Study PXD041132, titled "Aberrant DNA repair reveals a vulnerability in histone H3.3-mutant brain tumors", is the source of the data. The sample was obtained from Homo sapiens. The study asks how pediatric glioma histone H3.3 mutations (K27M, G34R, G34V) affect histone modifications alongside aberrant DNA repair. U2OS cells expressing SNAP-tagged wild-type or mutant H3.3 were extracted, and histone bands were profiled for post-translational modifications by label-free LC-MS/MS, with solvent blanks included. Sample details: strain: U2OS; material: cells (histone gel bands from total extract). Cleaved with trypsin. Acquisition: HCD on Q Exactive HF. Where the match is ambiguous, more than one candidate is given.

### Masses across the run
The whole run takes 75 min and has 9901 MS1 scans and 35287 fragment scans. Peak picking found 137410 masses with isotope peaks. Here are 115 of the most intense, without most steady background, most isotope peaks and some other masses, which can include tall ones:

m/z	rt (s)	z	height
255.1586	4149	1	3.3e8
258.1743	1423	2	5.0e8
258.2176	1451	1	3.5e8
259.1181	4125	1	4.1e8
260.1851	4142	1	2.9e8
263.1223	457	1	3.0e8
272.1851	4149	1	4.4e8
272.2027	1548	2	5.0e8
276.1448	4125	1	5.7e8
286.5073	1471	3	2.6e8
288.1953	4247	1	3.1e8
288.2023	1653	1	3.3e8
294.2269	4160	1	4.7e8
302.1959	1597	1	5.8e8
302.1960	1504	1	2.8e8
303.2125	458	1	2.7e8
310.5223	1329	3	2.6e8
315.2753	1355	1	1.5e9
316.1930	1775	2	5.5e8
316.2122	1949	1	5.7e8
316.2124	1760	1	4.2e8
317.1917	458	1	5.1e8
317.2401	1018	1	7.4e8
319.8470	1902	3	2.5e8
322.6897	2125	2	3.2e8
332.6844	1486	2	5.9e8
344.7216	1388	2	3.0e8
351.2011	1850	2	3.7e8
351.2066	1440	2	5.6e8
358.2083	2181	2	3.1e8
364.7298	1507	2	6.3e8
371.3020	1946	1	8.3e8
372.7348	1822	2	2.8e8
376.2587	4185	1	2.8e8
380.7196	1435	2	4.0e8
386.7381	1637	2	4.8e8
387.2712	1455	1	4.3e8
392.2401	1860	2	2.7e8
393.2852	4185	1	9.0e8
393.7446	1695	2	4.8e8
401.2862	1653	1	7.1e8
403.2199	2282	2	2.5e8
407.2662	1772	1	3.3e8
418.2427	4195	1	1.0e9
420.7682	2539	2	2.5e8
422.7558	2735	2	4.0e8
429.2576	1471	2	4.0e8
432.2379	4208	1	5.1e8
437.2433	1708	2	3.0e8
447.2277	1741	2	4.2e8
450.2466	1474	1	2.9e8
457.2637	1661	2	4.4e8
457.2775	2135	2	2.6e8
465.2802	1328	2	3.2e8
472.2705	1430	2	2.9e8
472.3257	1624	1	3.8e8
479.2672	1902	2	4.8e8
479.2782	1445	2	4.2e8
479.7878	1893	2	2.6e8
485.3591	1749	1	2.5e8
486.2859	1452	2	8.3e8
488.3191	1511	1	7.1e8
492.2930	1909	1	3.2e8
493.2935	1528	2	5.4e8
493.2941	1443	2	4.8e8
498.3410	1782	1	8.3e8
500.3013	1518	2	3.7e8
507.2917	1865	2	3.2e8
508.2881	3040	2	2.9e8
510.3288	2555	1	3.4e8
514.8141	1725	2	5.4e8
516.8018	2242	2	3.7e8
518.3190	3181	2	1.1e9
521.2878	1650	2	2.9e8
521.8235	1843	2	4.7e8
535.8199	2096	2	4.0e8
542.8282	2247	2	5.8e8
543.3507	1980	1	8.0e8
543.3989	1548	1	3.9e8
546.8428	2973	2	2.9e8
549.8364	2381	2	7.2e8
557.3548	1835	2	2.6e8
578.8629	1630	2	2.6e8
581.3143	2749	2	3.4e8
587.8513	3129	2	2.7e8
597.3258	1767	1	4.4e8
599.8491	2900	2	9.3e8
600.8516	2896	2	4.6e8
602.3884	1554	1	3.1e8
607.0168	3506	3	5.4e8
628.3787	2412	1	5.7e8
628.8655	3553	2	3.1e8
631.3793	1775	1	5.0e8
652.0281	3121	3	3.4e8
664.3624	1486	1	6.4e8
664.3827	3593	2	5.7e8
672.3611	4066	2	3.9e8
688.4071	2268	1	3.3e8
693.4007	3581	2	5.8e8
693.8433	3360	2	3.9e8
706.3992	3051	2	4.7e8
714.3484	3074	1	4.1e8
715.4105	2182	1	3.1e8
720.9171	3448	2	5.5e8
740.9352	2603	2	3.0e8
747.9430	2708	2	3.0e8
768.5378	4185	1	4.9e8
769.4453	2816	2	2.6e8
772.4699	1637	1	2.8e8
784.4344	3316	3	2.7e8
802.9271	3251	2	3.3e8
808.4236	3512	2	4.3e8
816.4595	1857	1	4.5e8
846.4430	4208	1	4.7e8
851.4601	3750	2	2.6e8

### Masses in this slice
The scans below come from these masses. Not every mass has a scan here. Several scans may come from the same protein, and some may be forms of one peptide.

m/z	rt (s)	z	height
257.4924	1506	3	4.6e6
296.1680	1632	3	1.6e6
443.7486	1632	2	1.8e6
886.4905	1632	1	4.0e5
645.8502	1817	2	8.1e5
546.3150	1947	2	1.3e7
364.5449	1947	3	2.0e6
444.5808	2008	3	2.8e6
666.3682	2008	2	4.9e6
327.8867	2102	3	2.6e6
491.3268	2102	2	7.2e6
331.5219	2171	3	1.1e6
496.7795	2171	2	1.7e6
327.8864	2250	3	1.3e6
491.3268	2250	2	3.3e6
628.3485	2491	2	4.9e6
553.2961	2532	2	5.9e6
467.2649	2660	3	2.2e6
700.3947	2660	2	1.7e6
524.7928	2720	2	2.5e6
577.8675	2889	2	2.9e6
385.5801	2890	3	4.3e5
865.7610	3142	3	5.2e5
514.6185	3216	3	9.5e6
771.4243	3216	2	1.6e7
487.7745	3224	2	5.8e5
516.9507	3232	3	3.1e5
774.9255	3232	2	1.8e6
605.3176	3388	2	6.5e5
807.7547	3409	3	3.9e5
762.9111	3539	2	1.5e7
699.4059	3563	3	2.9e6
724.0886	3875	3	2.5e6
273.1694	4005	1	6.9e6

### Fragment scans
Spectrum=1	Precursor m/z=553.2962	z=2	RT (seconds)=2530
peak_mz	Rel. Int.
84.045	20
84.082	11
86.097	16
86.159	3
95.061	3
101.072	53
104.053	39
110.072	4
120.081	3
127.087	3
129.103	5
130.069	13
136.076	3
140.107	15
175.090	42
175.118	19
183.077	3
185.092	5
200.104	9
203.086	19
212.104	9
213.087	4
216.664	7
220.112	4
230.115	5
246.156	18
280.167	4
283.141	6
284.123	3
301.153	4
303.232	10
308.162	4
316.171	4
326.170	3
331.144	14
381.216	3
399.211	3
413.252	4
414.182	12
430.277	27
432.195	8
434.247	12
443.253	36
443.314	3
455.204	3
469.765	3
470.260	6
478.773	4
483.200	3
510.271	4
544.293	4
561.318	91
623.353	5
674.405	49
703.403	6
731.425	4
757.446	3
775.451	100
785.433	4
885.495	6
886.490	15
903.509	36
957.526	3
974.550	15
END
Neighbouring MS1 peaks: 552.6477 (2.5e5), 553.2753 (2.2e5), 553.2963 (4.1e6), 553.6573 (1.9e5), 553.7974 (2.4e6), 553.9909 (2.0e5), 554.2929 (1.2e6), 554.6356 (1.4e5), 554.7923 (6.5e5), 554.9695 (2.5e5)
Peptide call: MAQTIMK[+56.0262]AR (0.90)
From: V-type proton ATPase subunit D (ATP6V1D, Q9Y5K8)
Explained peaks:
ion	m/z
y1	175.12
y2	246.16
y3	430.28
y4	561.32
y5	674.41
y6	775.45
y7	903.51
y8	974.55
b2	203.09
b3	331.14
b4	432.20
y3-NH3	413.25
y6-H2O	757.45
y7-H2O	885.50
y7-NH3	886.49
y7-H2O^2+	443.25
y8-NH3	957.53
y8-H2O^2+	478.77
b4-H2O	414.18
a2	175.09
p-H2O^2+	544.29
internal AQ	200.10
internal QT-H2O	212.10
internal QT	230.12
internal AQT-H2O	283.14
internal AQT	301.15
internal MK[+56.0262]	316.17
imm Q-NH3	84.05
imm L/I	86.10
imm Q	101.07
imm M	104.05

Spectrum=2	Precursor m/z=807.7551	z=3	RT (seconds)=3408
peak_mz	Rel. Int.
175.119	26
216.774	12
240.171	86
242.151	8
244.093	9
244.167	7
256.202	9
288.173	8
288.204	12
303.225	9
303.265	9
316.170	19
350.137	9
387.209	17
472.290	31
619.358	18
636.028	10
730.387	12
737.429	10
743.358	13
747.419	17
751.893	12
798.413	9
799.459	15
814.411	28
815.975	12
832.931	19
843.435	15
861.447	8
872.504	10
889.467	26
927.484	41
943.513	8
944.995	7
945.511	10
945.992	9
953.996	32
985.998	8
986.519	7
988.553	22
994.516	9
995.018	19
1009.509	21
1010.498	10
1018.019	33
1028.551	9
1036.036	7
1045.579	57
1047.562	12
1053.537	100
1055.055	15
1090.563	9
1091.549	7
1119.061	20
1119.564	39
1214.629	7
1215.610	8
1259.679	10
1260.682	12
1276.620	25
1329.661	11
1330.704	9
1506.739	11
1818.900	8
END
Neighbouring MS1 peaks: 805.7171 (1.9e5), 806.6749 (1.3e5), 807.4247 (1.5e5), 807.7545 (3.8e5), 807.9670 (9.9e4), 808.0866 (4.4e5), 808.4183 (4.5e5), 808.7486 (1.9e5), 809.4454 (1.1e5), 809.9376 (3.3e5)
Peptide call: NRVQNMALYADVGGK[+56.0262]QFPVTR as its M+1 isotope (0.90)
From: Translocon-associated protein subunit delta (SSR4, P51571)
Explained peaks:
ion	m/z
y1	175.12
y4	472.29
y5	619.36
y6	747.42
y8	988.55
y9	1045.58
y11	1259.68
y12	1330.70
b6	743.36
b7	814.41
b8	927.48
b9	1090.56
b11	1276.62
y6-NH3	730.39
y9-NH3	1028.55
internal MAL	316.17
internal YAD	350.14
y11 M+1	1260.68

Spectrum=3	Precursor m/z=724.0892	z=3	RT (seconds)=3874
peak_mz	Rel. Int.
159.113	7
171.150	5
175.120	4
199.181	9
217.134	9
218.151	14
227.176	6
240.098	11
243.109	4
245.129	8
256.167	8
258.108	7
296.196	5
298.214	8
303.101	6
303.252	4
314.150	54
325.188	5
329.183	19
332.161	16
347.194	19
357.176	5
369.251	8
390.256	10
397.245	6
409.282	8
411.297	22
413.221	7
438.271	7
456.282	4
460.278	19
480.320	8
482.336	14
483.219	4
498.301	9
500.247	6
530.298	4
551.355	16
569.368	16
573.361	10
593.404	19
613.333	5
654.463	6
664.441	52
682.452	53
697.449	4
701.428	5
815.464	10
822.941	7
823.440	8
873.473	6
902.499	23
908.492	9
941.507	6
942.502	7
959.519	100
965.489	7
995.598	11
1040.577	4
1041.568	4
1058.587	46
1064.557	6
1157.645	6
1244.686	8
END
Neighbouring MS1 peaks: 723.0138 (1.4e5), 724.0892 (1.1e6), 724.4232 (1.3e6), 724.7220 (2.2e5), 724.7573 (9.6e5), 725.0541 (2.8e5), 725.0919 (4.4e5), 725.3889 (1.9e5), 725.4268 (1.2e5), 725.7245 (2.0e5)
Peptide call: LLK[+56.0262]ASIPFSVVGSNQLIEAK (0.90)
From: Septin-2 (SEPTIN2, Q15019)
Explained peaks:
ion	m/z
y2	218.15
y3	347.19
y4	460.28
y5	573.36
y6	701.43
y7	815.46
y8	902.50
y9	959.52
y10	1058.59
y11	1157.65
y12	1244.69
b2	227.18
b3	411.30
b4	482.34
b5	569.37
b6	682.45
b7^2+	390.26
y3-H2O	329.18
y9-H2O	941.51
y10-H2O	1040.58
y10-NH3	1041.57
b5-H2O	551.36
b6-H2O	664.44
b9-H2O	995.60
b9-H2O^2+	498.30
a2	199.18
internal PF-CO	217.13
internal NQ	243.11
internal PF	245.13
internal K[+56.0262]A	256.17
internal LK[+56.0262]	298.21
internal PFS-H2O	314.15
internal PFS	332.16
internal LK[+56.0262]A	369.25
internal LK[+56.0262]AS	456.28
internal PFSVV	530.30

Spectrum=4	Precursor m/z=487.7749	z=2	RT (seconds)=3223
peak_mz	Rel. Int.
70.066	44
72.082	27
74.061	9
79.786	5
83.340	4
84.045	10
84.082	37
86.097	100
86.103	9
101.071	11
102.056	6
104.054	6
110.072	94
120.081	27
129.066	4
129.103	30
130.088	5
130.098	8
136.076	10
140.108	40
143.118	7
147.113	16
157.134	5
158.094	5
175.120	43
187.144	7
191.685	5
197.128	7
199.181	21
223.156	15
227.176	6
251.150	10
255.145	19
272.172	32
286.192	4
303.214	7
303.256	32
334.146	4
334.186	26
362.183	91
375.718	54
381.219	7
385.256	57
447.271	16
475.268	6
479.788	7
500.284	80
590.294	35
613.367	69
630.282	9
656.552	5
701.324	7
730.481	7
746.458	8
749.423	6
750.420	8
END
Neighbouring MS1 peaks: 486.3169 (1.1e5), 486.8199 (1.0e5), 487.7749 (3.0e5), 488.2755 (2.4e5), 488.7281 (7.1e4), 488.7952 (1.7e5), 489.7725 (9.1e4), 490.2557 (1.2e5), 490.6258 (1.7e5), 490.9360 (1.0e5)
Peptide call: [-17.0265]-QIHIDIPR (0.99)
From: TBC1 domain family member 22A (TBC1D22A, Q8WUA7) (or a close relative)
Explained peaks:
ion	m/z
y1	175.12
y2	272.17
y3	385.26
y4	500.28
y5	613.37
y6	750.42
y6^2+	375.72
b3	362.18
b4	475.27
b5	590.29
y1-NH3	158.09
y2-NH3	255.15
a1	84.05
a2	197.13
a3	334.19
a4	447.27
internal IH-CO	223.16
internal IH	251.15
imm P	70.07
imm L/I	86.10
imm Q	101.07
imm H	110.07

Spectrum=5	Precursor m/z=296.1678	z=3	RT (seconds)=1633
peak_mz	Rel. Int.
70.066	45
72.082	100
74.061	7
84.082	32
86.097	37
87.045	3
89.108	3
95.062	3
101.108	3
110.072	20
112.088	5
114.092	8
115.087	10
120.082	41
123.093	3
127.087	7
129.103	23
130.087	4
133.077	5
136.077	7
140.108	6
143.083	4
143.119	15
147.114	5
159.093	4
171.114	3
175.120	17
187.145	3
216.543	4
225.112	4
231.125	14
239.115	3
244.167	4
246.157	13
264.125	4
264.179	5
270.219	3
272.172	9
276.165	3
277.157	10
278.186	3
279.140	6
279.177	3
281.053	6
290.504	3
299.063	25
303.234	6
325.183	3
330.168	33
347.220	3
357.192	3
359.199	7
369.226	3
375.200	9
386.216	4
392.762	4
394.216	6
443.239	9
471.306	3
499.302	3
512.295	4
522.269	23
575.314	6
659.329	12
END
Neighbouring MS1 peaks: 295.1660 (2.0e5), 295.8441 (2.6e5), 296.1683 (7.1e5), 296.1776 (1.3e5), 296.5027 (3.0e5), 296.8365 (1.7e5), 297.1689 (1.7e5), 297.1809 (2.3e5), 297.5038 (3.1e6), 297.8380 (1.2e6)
Peptide call: VKHFEAR (0.99)
From: Delta(24)-sterol reductase (DHCR24, Q15392)
Explained peaks:
ion	m/z
y1	175.12
y2	246.16
y3	375.20
y4	522.27
y5	659.33
y5^2+	330.17
y6^2+	394.22
b4	512.30
y3-H2O	357.19
b3-H2O	347.22
imm V	72.08
imm K-NH3	84.08
imm K	101.11
imm H	110.07
imm R-NH3	112.09
imm F	120.08

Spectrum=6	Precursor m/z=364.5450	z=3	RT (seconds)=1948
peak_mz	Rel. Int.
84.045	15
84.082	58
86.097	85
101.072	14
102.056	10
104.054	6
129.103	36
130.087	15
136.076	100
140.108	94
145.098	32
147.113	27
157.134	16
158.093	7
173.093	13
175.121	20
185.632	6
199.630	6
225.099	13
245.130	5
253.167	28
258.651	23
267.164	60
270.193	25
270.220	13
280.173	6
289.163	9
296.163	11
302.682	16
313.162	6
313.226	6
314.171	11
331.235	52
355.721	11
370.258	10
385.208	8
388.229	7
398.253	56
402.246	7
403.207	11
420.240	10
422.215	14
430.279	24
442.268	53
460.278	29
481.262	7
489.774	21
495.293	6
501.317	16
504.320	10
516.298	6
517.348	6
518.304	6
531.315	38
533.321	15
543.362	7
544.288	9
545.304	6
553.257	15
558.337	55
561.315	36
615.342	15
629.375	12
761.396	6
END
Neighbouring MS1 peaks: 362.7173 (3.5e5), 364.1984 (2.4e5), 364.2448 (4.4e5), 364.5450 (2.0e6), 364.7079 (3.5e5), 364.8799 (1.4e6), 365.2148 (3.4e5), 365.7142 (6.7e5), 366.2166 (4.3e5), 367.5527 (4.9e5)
Peptide call: LRQYAEK[+56.0262]K (0.90)
From: Elongation factor 1-delta (EEF1D, P29692)
Explained peaks:
ion	m/z
y1	147.11
y2	331.24
y3	460.28
y4	531.32
y7^2+	489.77
b2	270.19
b3	398.25
b3^2+	199.63
b4	561.32
b6	761.40
y1-H2O	129.10
y1-NH3	130.09
y2-H2O	313.23
y3-H2O	442.27
y6-NH3^2+	403.21
y7-NH3^2+	481.26
b2-NH3	253.17
b4-NH3	544.29
a3	370.26
a4	533.32
internal EK[+56.0262]-H2O	296.16
internal EK[+56.0262]	314.17
internal AEK[+56.0262]	385.21
imm E-H2O	84.05
imm K-NH3	84.08
imm L/I	86.10
imm Q	101.07
imm E	102.06
imm Y	136.08

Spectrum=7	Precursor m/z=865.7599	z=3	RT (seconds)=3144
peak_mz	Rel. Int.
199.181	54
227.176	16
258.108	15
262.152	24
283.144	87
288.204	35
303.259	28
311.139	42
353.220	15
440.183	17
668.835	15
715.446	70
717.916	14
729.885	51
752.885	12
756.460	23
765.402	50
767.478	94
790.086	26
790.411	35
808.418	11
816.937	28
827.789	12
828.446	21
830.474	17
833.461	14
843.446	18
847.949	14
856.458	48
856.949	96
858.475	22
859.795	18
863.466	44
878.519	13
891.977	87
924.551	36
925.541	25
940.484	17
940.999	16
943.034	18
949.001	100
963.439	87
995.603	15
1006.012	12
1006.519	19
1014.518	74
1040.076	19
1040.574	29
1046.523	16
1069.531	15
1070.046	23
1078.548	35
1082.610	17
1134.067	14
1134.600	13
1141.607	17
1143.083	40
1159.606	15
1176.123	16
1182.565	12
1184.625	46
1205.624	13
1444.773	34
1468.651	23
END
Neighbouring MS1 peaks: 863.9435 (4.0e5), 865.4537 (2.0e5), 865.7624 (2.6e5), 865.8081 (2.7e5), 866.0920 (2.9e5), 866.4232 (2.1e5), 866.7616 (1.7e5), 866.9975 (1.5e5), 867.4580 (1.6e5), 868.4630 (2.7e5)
Peptide call: FYEQMNGPVAGASRQEN[+0.9840]GASVILR (0.90)
From: Elongation factor 1-delta (EEF1D, P29692)
Explained peaks:
ion	m/z
y2	288.20
y7	715.45
y8	830.47
y14^2+	729.89
y15^2+	765.40
y17^2+	863.47
y18^2+	891.98
y19^2+	949.00
y20^2+	1014.52
y21^2+	1078.55
b2	311.14
b3	440.18
y19-NH3^2+	940.48
y20-NH3^2+	1006.01
y22-H2O^2+	1134.07
a2	283.14
internal IL-CO	199.18
internal IL	227.18
internal EQ	258.11
y20-NH3^2+ M+1	1006.52

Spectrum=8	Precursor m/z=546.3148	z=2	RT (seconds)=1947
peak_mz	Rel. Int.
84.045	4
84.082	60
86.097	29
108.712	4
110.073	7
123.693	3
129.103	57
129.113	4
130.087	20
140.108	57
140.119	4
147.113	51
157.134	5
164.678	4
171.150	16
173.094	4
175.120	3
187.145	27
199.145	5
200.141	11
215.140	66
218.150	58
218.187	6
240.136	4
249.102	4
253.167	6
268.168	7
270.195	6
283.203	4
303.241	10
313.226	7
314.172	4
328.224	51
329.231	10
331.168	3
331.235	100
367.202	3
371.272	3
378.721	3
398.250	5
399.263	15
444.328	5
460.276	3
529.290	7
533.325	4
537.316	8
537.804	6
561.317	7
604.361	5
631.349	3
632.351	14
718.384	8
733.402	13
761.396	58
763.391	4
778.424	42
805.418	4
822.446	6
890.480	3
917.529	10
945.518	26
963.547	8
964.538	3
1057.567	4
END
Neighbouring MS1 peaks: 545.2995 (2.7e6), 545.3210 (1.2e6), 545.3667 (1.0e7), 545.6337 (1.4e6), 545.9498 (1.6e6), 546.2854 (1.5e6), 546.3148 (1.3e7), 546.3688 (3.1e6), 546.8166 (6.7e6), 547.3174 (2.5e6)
Same neutral mass as scan 6, at another charge and at about the same time. Recurring here: that scan's b2, b3, b4, b6, y1, y2 and y3.
Peptide call: LRQYAEK[+56.0262]K (0.90)
From: Elongation factor 1-delta (EEF1D, P29692)
Explained peaks:
ion	m/z
y1	147.11
y2	331.24
y3	460.28
y6	822.45
b2	270.20
b3	398.25
b4	561.32
b5	632.35
b6	761.40
b7	945.52
y1-H2O	129.10
y1-NH3	130.09
y2-H2O	313.23
y6-NH3	805.42
b2-NH3	253.17
a4	533.33
a5	604.36
a6	733.40
a7	917.53
p-H2O^2+	537.32
p-NH3^2+	537.80
imm E-H2O	84.05
imm K-NH3	84.08
imm L/I	86.10
imm R	129.11

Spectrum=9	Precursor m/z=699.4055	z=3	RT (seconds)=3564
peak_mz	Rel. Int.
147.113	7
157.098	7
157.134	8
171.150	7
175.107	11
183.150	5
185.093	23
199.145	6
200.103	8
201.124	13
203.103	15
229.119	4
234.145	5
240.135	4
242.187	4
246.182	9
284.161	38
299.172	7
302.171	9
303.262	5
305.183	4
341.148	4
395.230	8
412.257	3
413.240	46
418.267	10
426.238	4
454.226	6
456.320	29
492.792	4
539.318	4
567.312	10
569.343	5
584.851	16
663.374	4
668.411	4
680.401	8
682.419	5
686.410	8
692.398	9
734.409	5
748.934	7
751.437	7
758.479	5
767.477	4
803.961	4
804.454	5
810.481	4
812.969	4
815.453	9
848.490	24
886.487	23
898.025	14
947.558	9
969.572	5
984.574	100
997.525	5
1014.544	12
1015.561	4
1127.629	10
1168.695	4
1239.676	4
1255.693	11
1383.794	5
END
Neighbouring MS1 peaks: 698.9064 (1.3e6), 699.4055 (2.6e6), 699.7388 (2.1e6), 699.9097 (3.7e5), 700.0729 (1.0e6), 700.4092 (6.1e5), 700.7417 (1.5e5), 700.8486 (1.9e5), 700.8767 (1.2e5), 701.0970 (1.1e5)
Peptide call: TTVVAQLKQLQAETEPIVK (0.99)
From: Eukaryotic translation initiation factor 3 subunit E (EIF3E, P60228)
Explained peaks:
ion	m/z
y1	147.11
y2	246.18
y4	456.32
y6	686.41
y7	815.45
y8	886.49
y9	1014.54
y10	1127.63
y11	1255.69
y12	1383.79
y12^2+	692.40
y13^2+	748.93
y14^2+	812.97
y15^2+	848.49
y16^2+	898.03
y17^2+	947.56
b2	203.10
b3	302.17
b9	969.57
y9-NH3	997.53
y14-H2O^2+	803.96
y14-NH3^2+	804.45
b2-H2O	185.09
b3-H2O	284.16
b8-H2O^2+	412.26
a2	175.11
internal VV-CO	171.15
internal VV	199.15
internal AQ	200.10
internal TV	201.12
internal LK	242.19
internal VAQ	299.17

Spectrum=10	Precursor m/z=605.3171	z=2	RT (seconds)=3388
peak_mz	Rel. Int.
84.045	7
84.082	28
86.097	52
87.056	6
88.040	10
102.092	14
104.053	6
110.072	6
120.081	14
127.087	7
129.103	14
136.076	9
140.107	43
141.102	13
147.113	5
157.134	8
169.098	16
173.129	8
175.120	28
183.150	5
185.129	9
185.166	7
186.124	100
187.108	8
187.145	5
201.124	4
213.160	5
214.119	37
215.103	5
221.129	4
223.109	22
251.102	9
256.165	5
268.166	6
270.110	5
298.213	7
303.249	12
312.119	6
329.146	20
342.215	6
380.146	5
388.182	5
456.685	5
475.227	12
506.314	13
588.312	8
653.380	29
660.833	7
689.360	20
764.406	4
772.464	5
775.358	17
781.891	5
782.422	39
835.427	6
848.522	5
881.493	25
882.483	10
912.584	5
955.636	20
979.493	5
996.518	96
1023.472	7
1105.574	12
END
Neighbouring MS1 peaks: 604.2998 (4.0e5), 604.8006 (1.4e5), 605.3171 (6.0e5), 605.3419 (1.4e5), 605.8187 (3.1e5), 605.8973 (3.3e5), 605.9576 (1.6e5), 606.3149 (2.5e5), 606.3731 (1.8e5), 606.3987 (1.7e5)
Peptide call: NVDVEFFK[+56.0262]R (0.90)
From: Microtubule-associated protein 1B (MAP1B, P46821)
Explained peaks:
ion	m/z
y1	175.12
y3	506.31
y4	653.38
y5	782.42
y6	881.49
y7	996.52
b2	214.12
b3	329.15
y2-NH3	342.22
y5-H2O	764.41
y7-NH3	979.49
b3-NH3	312.12
a1	87.06
a2	186.12
internal VD-CO	187.11
internal VD	215.10
imm E-H2O	84.05
imm D	88.04
imm F	120.08

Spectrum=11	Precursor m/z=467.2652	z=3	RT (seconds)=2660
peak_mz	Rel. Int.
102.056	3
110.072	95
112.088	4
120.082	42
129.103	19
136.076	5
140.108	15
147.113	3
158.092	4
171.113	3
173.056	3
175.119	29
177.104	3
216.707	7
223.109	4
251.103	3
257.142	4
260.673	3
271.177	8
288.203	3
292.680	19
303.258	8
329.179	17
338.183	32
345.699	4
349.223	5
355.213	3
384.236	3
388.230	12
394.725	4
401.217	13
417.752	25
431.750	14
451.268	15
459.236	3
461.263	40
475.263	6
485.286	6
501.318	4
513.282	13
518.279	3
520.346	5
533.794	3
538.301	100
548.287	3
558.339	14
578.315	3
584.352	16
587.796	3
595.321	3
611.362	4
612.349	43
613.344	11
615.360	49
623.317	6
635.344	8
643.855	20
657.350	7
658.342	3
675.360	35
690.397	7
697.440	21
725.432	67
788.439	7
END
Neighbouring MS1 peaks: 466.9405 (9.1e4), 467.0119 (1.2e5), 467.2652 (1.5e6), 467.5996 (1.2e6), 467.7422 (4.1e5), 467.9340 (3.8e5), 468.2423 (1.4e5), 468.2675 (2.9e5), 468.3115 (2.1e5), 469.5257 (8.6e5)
Peptide call: INREVLHSYLR (0.99)
From: Mitochondrial-processing peptidase subunit alpha (PMPCA, Q10713)
Explained peaks:
ion	m/z
y1	175.12
y2	288.20
y3	451.27
y4	538.30
y5	675.36
y5^2+	338.18
y6	788.44
y6^2+	394.73
y10^2+	643.86
b3	384.24
b4	513.28
b4^2+	257.14
b5	612.35
b6	725.43
b7^2+	431.75
b8^2+	475.26
b10^2+	613.34
y1-NH3	158.09
y2-NH3	271.18
y5-H2O	657.35
y5-H2O^2+	329.18
y9-NH3^2+	578.32
y10-NH3^2+	635.34
b5-NH3	595.32
b9-NH3^2+	548.29
a4	485.29
a5	584.35
a6	697.44
p-H2O^3+	461.26
internal SY-CO	223.11
internal SY	251.10
imm E	102.06
imm H	110.07
imm R-NH3	112.09
imm Y	136.08

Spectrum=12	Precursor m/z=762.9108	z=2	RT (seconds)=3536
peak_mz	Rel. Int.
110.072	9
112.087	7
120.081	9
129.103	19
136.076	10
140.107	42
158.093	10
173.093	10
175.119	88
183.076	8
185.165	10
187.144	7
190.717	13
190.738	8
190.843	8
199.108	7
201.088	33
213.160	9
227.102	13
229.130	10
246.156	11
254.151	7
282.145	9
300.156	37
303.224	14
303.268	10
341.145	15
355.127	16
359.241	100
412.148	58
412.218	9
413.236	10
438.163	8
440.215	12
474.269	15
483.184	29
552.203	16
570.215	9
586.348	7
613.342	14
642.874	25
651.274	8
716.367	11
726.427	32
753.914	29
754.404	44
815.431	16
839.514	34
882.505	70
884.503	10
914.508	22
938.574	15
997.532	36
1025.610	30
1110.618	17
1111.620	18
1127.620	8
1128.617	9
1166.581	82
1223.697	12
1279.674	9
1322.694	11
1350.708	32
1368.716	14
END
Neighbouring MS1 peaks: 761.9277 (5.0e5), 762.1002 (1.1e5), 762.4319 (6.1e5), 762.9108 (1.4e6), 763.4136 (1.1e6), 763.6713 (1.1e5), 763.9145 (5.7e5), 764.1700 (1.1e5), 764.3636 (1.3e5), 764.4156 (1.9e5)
Peptide call: [-17.0265]-QENGASVILRDIAR (0.99)
From: Elongation factor 1-delta (EEF1D, P29692)
Explained peaks:
ion	m/z
y1	175.12
y2	246.16
y3	359.24
y4	474.27
y12^2+	642.87
b3	355.13
b4	412.15
b5	483.18
b6	570.22
b11	1166.58
b12	1279.67
b13	1350.71
y1-NH3	158.09
y2-NH3	229.13
y5-NH3	613.34
y6-NH3	726.43
y7-NH3	839.51
y8-NH3	938.57
y9-NH3	1025.61
b6-H2O	552.20
b7-H2O	651.27
p-H2O^2+	753.91
p-NH3^2+	754.40
internal VI-CO	185.17
internal VI	213.16
internal DIA	300.16
imm R-NH3	112.09

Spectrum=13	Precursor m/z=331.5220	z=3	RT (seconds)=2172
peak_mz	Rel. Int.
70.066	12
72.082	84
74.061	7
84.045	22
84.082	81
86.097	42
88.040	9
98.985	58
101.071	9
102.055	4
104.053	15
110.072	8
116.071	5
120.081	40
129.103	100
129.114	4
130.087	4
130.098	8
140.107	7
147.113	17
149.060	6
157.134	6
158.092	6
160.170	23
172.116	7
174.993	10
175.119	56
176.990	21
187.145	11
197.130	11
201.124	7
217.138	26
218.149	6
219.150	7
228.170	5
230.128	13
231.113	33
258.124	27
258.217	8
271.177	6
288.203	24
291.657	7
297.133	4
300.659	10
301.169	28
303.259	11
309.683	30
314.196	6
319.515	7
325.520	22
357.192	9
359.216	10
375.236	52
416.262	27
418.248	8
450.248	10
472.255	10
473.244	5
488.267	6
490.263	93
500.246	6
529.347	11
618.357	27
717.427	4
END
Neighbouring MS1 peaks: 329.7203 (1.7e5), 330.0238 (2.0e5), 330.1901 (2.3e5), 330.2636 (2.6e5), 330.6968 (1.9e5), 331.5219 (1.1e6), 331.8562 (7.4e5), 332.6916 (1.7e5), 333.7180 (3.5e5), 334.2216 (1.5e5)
Peptide call: QFVKDSIR (0.99)
From: Protein transport protein Sec61 subunit gamma (SEC61G, P60059)
Explained peaks:
ion	m/z
y1	175.12
y2	288.20
y3	375.24
y4	490.26
y5	618.36
y5^2+	309.68
y6	717.43
y6^2+	359.22
y1-NH3	158.09
y2-NH3	271.18
y4-H2O	472.26
y5-NH3^2+	301.17
b2-H2O	258.12
b3-H2O	357.19
b5-H2O^2+	300.66
a1	101.07
p-H2O^3+	325.52
internal SI	201.12
internal VK	228.17
imm V	72.08
imm Q-NH3	84.05
imm K-NH3	84.08
imm L/I	86.10
imm D	88.04
imm F	120.08
imm R	129.11

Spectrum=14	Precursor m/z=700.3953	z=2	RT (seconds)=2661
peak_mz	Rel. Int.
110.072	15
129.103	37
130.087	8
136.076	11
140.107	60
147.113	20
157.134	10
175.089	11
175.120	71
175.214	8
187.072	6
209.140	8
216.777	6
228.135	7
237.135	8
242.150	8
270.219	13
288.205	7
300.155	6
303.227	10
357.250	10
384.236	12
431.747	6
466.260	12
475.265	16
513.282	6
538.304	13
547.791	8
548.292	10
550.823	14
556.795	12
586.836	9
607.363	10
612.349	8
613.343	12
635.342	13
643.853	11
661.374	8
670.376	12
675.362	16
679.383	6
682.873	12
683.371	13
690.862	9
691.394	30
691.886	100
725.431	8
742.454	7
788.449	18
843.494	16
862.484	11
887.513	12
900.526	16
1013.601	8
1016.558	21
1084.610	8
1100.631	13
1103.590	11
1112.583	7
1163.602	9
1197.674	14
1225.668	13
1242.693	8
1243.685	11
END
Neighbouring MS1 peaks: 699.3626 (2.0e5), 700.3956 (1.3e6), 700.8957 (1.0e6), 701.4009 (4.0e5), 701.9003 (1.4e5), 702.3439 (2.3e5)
Same neutral mass as scan 11, in a different charge state and at about the same time. Recurring here: that scan's b8^2+, b10^2+, y1, y2, y4, y5, y6 and y10^2+.
Peptide call: INREVLHSYLR (0.99)
From: Mitochondrial-processing peptidase subunit alpha (PMPCA, Q10713)
Explained peaks:
ion	m/z
y1	175.12
y2	288.21
y4	538.30
y5	675.36
y6	788.45
y7	887.51
y8	1016.56
y9^2+	586.84
y10^2+	643.85
b2	228.14
b3	384.24
b4	513.28
b5	612.35
b6	725.43
b7	862.48
b7^2+	431.75
b8^2+	475.27
b9	1112.58
b9^2+	556.80
b10	1225.67
b10^2+	613.34
y10-NH3^2+	635.34
b8-H2O^2+	466.26
b9-H2O^2+	547.79
b9-NH3^2+	548.29
a10	1197.67
p-H2O^2+	691.39
p-NH3^2+	691.89
imm H	110.07
imm Y	136.08

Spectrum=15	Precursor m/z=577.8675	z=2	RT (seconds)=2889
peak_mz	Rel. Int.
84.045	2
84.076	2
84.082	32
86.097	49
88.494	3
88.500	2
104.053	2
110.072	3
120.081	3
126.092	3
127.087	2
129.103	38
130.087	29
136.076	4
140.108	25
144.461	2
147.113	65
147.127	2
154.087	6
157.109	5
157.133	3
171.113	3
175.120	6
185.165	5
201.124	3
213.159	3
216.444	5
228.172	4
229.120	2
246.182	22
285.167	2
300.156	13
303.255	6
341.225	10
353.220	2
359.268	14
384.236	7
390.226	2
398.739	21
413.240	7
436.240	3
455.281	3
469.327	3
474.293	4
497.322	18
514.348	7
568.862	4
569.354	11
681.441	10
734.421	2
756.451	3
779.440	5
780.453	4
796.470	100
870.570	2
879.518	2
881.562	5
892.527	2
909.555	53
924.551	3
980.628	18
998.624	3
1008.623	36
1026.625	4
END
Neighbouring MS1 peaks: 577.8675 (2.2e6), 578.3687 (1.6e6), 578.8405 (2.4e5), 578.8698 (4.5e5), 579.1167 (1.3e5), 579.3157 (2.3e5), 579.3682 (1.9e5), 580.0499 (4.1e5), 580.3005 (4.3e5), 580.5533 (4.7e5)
Peptide call: RQVLK[+56.0262]DLVK (0.90)
From: Eukaryotic translation initiation factor 3 subunit E (EIF3E, P60228)
Explained peaks:
ion	m/z
y1	147.11
y2	246.18
y3	359.27
y4	474.29
y7	870.57
y8	998.62
b2	285.17
b3	384.24
b4	497.32
b5	681.44
b5^2+	341.23
b6	796.47
b6^2+	398.74
b7	909.56
b7^2+	455.28
b8	1008.62
y1-H2O	129.10
y1-NH3	130.09
y2-H2O	228.17
b6-NH3	779.44
b6-NH3^2+	390.23
b7-NH3	892.53
a4	469.33
a7	881.56
a8	980.63
p-H2O^2+	568.86
p-NH3^2+	569.35
internal VL-CO	185.17
internal DL-CO	201.12
internal VL	213.16
internal DL	229.12
internal K[+56.0262]D	300.16
internal LK[+56.0262]D	413.24
imm Q-NH3	84.05
imm K-NH3	84.08
imm L/I	86.10

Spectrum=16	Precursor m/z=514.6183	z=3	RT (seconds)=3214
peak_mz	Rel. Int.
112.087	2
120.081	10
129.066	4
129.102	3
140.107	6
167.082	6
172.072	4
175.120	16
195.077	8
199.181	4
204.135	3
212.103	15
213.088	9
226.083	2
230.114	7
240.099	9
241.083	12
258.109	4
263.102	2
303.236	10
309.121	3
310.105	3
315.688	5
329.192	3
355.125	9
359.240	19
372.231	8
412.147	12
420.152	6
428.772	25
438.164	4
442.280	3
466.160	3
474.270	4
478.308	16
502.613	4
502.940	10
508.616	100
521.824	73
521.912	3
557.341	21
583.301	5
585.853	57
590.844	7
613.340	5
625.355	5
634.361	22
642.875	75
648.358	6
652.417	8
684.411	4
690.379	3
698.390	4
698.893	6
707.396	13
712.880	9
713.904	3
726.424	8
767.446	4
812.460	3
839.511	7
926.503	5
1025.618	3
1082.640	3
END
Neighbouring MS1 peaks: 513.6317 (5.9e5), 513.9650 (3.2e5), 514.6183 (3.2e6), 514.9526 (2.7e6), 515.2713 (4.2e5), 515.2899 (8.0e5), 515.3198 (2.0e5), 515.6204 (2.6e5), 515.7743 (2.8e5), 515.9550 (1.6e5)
Against scan 12, this peptide measures about 17.03 Da heavier. The peaks in common include that scan's y1, y3, y4 and y12^2+.
Peptide call: QENGASVILRDIAR (0.99)
From: Elongation factor 1-delta (EEF1D, P29692)
Explained peaks:
ion	m/z
y1	175.12
y3	359.24
y4	474.27
y5^2+	315.69
y6^2+	372.23
y7^2+	428.77
y8^2+	478.31
y9^2+	521.82
y10^2+	557.34
y11^2+	585.85
y12^2+	642.88
y13^2+	707.40
b2	258.11
y5-NH3	613.34
y6-NH3	726.42
y7-NH3	839.51
y9-NH3	1025.62
y12-NH3^2+	634.36
y13-H2O^2+	698.39
b2-H2O	240.10
b2-NH3	241.08
b3-NH3	355.13
b4-NH3	412.15
b11-H2O^2+	583.30
a2	230.11
p-H2O^3+	508.62
internal GA	129.07
internal NG	172.07
imm R-NH3	112.09
y13-H2O^2+ M+1	698.89

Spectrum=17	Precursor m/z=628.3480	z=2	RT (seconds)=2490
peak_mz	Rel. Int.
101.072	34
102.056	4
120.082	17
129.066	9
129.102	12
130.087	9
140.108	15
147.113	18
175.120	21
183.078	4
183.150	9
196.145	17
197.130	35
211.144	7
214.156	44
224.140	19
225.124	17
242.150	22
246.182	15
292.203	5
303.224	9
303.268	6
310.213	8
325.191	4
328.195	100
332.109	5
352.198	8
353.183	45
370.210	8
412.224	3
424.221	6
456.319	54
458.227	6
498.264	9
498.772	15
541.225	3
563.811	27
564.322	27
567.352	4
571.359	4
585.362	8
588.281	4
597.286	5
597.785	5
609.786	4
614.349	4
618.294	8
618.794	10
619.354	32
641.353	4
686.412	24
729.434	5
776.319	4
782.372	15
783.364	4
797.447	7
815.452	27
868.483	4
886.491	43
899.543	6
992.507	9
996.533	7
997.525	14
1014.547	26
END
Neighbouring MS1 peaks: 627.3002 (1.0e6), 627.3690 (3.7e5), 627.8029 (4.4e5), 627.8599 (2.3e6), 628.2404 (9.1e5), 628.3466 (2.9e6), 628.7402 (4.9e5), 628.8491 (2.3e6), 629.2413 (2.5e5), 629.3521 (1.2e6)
Relative to scan 9, this peptide measures about 840.51 Da lighter. The peaks in common include that scan's y1, y2, y4, y6, y7, y8 and y9.
Peptide call: QLQAETEPIVK (0.99)
From: Eukaryotic translation initiation factor 3 subunit E (EIF3E, P60228)
Explained peaks:
ion	m/z
y1	147.11
y2	246.18
y4	456.32
y5	585.36
y6	686.41
y7	815.45
y8	886.49
y9	1014.55
y10^2+	564.32
b2	242.15
b3	370.21
y1-H2O	129.10
y1-NH3	130.09
y5-H2O	567.35
y7-H2O	797.45
y8-H2O	868.48
y9-H2O	996.53
y9-NH3	997.53
y9-H2O^2+	498.77
b2-H2O	224.14
b2-NH3	225.12
b3-H2O	352.20
b3-NH3	353.18
b4-NH3	424.22
b7-H2O	782.37
b9-H2O	992.51
a1	101.07
a2	214.16
internal PI-CO	183.15
internal PI	211.14
internal PIV	310.21
imm E	102.06

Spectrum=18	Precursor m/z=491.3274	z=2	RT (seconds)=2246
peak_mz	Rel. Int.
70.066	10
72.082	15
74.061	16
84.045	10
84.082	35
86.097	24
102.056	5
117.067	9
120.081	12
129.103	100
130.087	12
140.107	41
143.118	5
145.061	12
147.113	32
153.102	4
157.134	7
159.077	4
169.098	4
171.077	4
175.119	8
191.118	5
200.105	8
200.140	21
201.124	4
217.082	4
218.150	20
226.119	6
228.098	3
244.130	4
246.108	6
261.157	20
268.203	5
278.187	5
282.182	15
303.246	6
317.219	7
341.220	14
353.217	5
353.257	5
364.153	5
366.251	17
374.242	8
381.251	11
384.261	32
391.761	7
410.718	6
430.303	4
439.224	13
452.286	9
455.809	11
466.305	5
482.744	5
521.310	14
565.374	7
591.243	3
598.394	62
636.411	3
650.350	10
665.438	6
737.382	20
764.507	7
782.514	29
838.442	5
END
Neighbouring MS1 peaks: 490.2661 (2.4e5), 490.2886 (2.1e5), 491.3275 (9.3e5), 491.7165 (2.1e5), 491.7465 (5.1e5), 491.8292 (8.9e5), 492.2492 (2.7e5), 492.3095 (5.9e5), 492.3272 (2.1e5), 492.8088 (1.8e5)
Peptide call: AKK[+56.0262]PALVAK (0.90)
From: Elongation factor 1-delta (EEF1D, P29692) (or a close relative)
Explained peaks:
ion	m/z
y1	147.11
y2	218.15
y3	317.22
y4	430.30
y6	598.39
y7	782.51
y7^2+	391.76
y8^2+	455.81
b2	200.14
b3	384.26
b6	665.44
b7	764.51
y1-H2O	129.10
y1-NH3	130.09
y2-NH3	201.12
b3-H2O	366.25
b7-NH3^2+	374.24
internal PAL	282.18
internal K[+56.0262]PA	353.22
internal PALV	381.25
internal PALVA	452.29
internal K[+56.0262]PAL	466.31
imm P	70.07
imm V	72.08
imm K-NH3	84.08
imm L/I	86.10

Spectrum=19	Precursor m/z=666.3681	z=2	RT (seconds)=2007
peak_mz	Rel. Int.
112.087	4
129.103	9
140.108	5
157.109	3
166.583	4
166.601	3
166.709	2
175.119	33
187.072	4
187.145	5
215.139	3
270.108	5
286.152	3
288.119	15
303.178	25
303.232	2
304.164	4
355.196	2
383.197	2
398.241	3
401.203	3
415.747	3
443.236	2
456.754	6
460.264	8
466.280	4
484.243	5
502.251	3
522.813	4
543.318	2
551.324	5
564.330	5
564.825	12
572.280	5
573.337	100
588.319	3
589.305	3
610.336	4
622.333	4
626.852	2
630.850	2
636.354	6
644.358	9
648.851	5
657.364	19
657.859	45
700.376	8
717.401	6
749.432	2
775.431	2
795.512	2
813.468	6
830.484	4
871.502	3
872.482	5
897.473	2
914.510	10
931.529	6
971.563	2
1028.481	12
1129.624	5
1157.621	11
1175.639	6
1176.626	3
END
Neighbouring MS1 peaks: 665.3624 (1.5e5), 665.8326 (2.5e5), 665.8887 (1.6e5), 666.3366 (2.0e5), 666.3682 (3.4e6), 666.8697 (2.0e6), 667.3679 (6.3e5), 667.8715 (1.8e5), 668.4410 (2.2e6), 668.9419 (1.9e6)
Peptide call: ADTLTLKERER (0.99)
From: Septin-2 (SEPTIN2, Q15019)
Explained peaks:
ion	m/z
y1	175.12
y2	304.16
y3	460.26
y4	589.31
y5	717.40
y6	830.48
y6^2+	415.75
y7	931.53
y8^2+	522.81
y9^2+	573.34
y10^2+	630.85
b2	187.07
b3	288.12
b4	401.20
b5	502.25
b8	872.48
b10	1157.62
y1-H2O	157.11
y2-H2O	286.15
y3-NH3	443.24
y4-NH3	572.28
y5-NH3	700.38
y7-NH3	914.51
y9-H2O^2+	564.33
y9-NH3^2+	564.83
y10-NH3^2+	622.33
b3-H2O	270.11
b4-H2O	383.20
b5-H2O	484.24
a10	1129.62
p-H2O^2+	657.36
p-NH3^2+	657.86
internal TL-CO	187.15
internal TL	215.14
imm R-NH3	112.09

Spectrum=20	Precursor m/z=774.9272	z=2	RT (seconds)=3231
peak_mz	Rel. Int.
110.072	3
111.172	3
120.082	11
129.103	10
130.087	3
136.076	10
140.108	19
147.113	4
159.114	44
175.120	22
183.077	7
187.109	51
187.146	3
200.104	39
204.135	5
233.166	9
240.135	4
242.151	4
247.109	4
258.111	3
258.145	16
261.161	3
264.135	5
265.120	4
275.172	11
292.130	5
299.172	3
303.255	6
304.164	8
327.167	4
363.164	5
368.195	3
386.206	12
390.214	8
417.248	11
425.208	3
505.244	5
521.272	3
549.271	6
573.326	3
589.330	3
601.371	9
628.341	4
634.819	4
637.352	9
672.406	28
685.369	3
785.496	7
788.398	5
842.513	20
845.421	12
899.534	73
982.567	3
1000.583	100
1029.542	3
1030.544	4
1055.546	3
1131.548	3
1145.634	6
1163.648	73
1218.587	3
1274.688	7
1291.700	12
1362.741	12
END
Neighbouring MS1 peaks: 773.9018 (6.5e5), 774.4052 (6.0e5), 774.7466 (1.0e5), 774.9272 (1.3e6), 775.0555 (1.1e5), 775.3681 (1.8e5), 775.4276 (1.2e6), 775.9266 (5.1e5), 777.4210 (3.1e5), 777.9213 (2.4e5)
Peptide call: SVAQYTGGIAK[+56.0262]LER (0.90)
From: Mitochondrial-processing peptidase subunit alpha (PMPCA, Q10713)
Explained peaks:
ion	m/z
y1	175.12
y2	304.16
y3	417.25
y4	601.37
y5	672.41
y6	785.50
y7	842.51
y8	899.53
y9	1000.58
y10	1163.65
y11	1291.70
y12	1362.74
b2	187.11
b3	258.15
b4	386.21
b5	549.27
y9-H2O	982.57
y10-H2O	1145.63
y10-H2O^2+	573.33
y11-NH3	1274.69
y11-H2O^2+	637.35
b3-H2O	240.14
b4-H2O	368.20
a2	159.11
a5	521.27
internal AQ	200.10
internal GIA	242.15
internal YT-H2O	247.11
internal QY-CO	264.14
internal YT	265.12
internal QY	292.13
internal VAQ	299.17
imm Y	136.08

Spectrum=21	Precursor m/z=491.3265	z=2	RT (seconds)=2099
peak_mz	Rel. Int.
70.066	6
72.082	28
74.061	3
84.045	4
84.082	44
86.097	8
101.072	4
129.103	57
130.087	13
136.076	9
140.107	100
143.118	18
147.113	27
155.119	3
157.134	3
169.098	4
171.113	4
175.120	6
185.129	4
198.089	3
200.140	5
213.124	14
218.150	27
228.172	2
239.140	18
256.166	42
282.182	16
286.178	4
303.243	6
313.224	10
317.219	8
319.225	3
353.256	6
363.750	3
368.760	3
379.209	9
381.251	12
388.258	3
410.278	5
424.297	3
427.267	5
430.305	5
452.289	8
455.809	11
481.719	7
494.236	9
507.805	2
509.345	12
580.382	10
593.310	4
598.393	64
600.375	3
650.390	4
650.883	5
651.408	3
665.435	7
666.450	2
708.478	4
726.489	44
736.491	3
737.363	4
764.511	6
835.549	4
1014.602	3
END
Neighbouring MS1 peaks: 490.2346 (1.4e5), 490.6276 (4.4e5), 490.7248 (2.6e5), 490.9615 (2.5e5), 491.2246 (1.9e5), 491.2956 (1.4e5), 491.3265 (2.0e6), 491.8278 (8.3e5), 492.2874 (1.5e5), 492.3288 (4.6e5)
The same precursor as scan 18, but 2 min earlier. A modification may sit on another residue here, which would move the fragments between the two sites. Shared peaks include scan 18's b6, b7, y1, y2, y3, y4, y6 and y8^2+.
Peptide call: AK[+56.0262]KPALVAK (0.90)
From: Elongation factor 1-delta (EEF1D, P29692) (or a close relative)
Explained peaks:
ion	m/z
y1	147.11
y2	218.15
y3	317.22
y4	430.31
y6	598.39
y7	726.49
y7^2+	363.75
y8^2+	455.81
b2	256.17
b6	665.44
b7	764.51
b8	835.55
y1-H2O	129.10
y1-NH3	130.09
y2-H2O	200.14
b2-NH3	239.14
a2	228.17
internal VA-CO	143.12
internal AL-CO	157.13
internal PA	169.10
internal VA	171.11
internal AL	185.13
internal PAL	282.18
internal K[+56.0262]K	313.22
internal PALV	381.25
internal K[+56.0262]KP	410.28
internal PALVA	452.29
imm P	70.07
imm V	72.08
imm K-NH3	84.08
imm L/I	86.10

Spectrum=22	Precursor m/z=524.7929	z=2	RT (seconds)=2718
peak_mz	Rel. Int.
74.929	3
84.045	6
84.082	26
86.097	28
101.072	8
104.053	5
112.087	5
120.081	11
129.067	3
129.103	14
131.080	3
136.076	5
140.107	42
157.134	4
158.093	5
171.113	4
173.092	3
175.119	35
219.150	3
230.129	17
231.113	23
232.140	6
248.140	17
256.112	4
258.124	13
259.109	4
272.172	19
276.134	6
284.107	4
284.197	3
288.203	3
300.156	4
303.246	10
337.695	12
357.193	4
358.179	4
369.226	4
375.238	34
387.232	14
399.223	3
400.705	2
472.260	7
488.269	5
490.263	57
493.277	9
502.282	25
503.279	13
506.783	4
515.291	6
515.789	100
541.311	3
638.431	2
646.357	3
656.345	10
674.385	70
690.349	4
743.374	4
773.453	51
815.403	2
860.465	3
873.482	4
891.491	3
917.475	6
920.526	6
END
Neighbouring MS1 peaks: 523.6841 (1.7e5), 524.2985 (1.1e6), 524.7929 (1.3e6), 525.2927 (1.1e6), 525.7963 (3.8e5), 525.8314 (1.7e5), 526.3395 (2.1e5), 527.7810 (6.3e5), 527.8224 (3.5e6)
Relative to scan 13, this peptide measures about 56.03 Da heavier. The peaks in common include that scan's y1, y2, y3 and y4. Moved by the same mass, divided by the ion's charge: that scan's y5 to 674.39, y5^2+ to 337.70, y6 to 773.45, y6^2+ to 387.23.
Peptide call: QFVK[+56.0262]DSIR (0.90)
From: Protein transport protein Sec61 subunit gamma (SEC61G, P60059)
Explained peaks:
ion	m/z
y1	175.12
y2	288.20
y3	375.24
y4	490.26
y5	674.39
y5^2+	337.70
y6	773.45
y6^2+	387.23
y7	920.53
b2	276.13
y1-NH3	158.09
y4-H2O	472.26
b2-H2O	258.12
b2-NH3	259.11
b3-H2O	357.19
b3-NH3	358.18
b4-H2O	541.31
b5-H2O	656.35
b6-H2O	743.37
a1	101.07
a2	248.14
p-H2O^2+	515.79
internal VK[+56.0262]	284.20
internal K[+56.0262]D	300.16
internal VK[+56.0262]D	399.22
imm Q-NH3	84.05
imm L/I	86.10
imm R-NH3	112.09
imm F	120.08

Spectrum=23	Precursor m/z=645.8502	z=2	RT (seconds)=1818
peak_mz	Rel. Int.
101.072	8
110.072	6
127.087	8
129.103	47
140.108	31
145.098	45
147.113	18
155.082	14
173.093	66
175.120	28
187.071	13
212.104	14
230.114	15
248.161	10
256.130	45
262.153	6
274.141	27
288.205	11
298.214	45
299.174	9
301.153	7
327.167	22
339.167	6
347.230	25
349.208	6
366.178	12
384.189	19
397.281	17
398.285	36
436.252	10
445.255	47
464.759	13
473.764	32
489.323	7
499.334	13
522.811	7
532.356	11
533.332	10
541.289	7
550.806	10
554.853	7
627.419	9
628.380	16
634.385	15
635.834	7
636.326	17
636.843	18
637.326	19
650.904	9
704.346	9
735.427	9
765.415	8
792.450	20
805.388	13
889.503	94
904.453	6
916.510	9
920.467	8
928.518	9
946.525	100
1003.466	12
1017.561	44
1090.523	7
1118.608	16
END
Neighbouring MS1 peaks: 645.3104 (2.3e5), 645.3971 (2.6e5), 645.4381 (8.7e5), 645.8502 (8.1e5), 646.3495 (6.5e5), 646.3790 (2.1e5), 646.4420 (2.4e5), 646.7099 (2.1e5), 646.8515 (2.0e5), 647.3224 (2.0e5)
Peptide call: TATAGPGTTK[+56.0262]TTK (0.90)
From: Microtubule-associated protein 1B (MAP1B, P46821)
Explained peaks:
ion	m/z
y1	147.11
y2	248.16
y3	349.21
y4	533.33
y5	634.39
y6	735.43
y7	792.45
y8	889.50
y8^2+	445.26
y9	946.53
y9^2+	473.76
y10	1017.56
y11	1118.61
b2	173.09
b3	274.14
y1-H2O	129.10
y8-H2O^2+	436.25
y9-H2O	928.52
y9-H2O^2+	464.76
y11-H2O^2+	550.81
b2-H2O	155.08
b3-H2O	256.13
b4-H2O	327.17
b5-H2O	384.19
a2	145.10
p-H2O^2+	636.84
internal GPG	212.10
internal TAG	230.11
internal ATAG	301.15

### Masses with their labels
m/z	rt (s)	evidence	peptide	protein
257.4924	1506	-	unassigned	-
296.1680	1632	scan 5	VKHFEAR	DHCR24
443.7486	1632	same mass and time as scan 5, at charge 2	VKHFEAR	DHCR24
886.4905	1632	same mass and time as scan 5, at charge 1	VKHFEAR	DHCR24
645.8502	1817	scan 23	TATAGPGTTK[+56.0262]TTK	MAP1B
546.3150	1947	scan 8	LRQYAEK[+56.0262]K	EEF1D
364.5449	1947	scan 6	LRQYAEK[+56.0262]K	EEF1D
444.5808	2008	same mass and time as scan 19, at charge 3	ADTLTLKERER	SEPTIN2
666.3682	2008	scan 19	ADTLTLKERER	SEPTIN2
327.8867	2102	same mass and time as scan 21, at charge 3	AK[+56.0262]KPALVAK	EEF1D (or a close relative)
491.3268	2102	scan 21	AK[+56.0262]KPALVAK	EEF1D (or a close relative)
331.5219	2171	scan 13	QFVKDSIR	SEC61G
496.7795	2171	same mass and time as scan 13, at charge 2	QFVKDSIR	SEC61G
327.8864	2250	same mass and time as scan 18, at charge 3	AKK[+56.0262]PALVAK	EEF1D (or a close relative)
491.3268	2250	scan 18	AKK[+56.0262]PALVAK	EEF1D (or a close relative)
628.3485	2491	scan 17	QLQAETEPIVK	EIF3E
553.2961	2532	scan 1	MAQTIMK[+56.0262]AR	ATP6V1D
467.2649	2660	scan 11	INREVLHSYLR	PMPCA
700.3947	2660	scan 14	INREVLHSYLR	PMPCA
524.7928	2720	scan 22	QFVK[+56.0262]DSIR	SEC61G
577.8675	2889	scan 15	RQVLK[+56.0262]DLVK	EIF3E
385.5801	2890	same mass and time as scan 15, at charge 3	RQVLK[+56.0262]DLVK	EIF3E
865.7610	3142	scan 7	FYEQMNGPVAGASRQEN[+0.9840]GASVILR	EEF1D
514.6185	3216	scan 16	QENGASVILRDIAR	EEF1D
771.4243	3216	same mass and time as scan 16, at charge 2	QENGASVILRDIAR	EEF1D
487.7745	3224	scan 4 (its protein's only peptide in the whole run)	[-17.0265]-QIHIDIPR	TBC1D22A (or a close relative) (rests on one peptide)
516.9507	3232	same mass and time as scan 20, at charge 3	SVAQYTGGIAK[+56.0262]LER	PMPCA
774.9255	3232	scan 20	SVAQYTGGIAK[+56.0262]LER	PMPCA
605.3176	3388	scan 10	NVDVEFFK[+56.0262]R	MAP1B
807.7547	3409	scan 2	NRVQNMALYADVGGK[+56.0262]QFPVTR as its M+1 isotope	SSR4
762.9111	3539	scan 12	[-17.0265]-QENGASVILRDIAR	EEF1D
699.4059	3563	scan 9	TTVVAQLKQLQAETEPIVK	EIF3E
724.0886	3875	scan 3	LLK[+56.0262]ASIPFSVVGSNQLIEAK	SEPTIN2
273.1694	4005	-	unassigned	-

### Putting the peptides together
- Scans 3 and 19: 2 peptides of Septin-2 (SEPTIN2, Q15019). These scans cover residues 184-194 and 230-249 of its 361 residues.
- Scans 6, 7, 8, 12, 16, 18 and 21: 4 peptides of Elongation factor 1-delta (EEF1D, P29692). These scans cover residues 25-52 and 179-195 of its 281 residues. 1 of the peptides could also come from a close relative.
- Scans 9, 15 and 17: 3 peptides of Eukaryotic translation initiation factor 3 subunit E (EIF3E, P60228). These scans cover residues 75-93 and 271-279 of its 445 residues.
- Scans 10 and 23: 2 peptides of Microtubule-associated protein 1B (MAP1B, P46821). These scans cover residues 2334-2346 and 2371-2379 of its 2468 residues.
- Scans 11, 14 and 20: 2 peptides of Mitochondrial-processing peptidase subunit alpha (PMPCA, Q10713). These scans cover residues 233-243 and 289-302 of its 525 residues.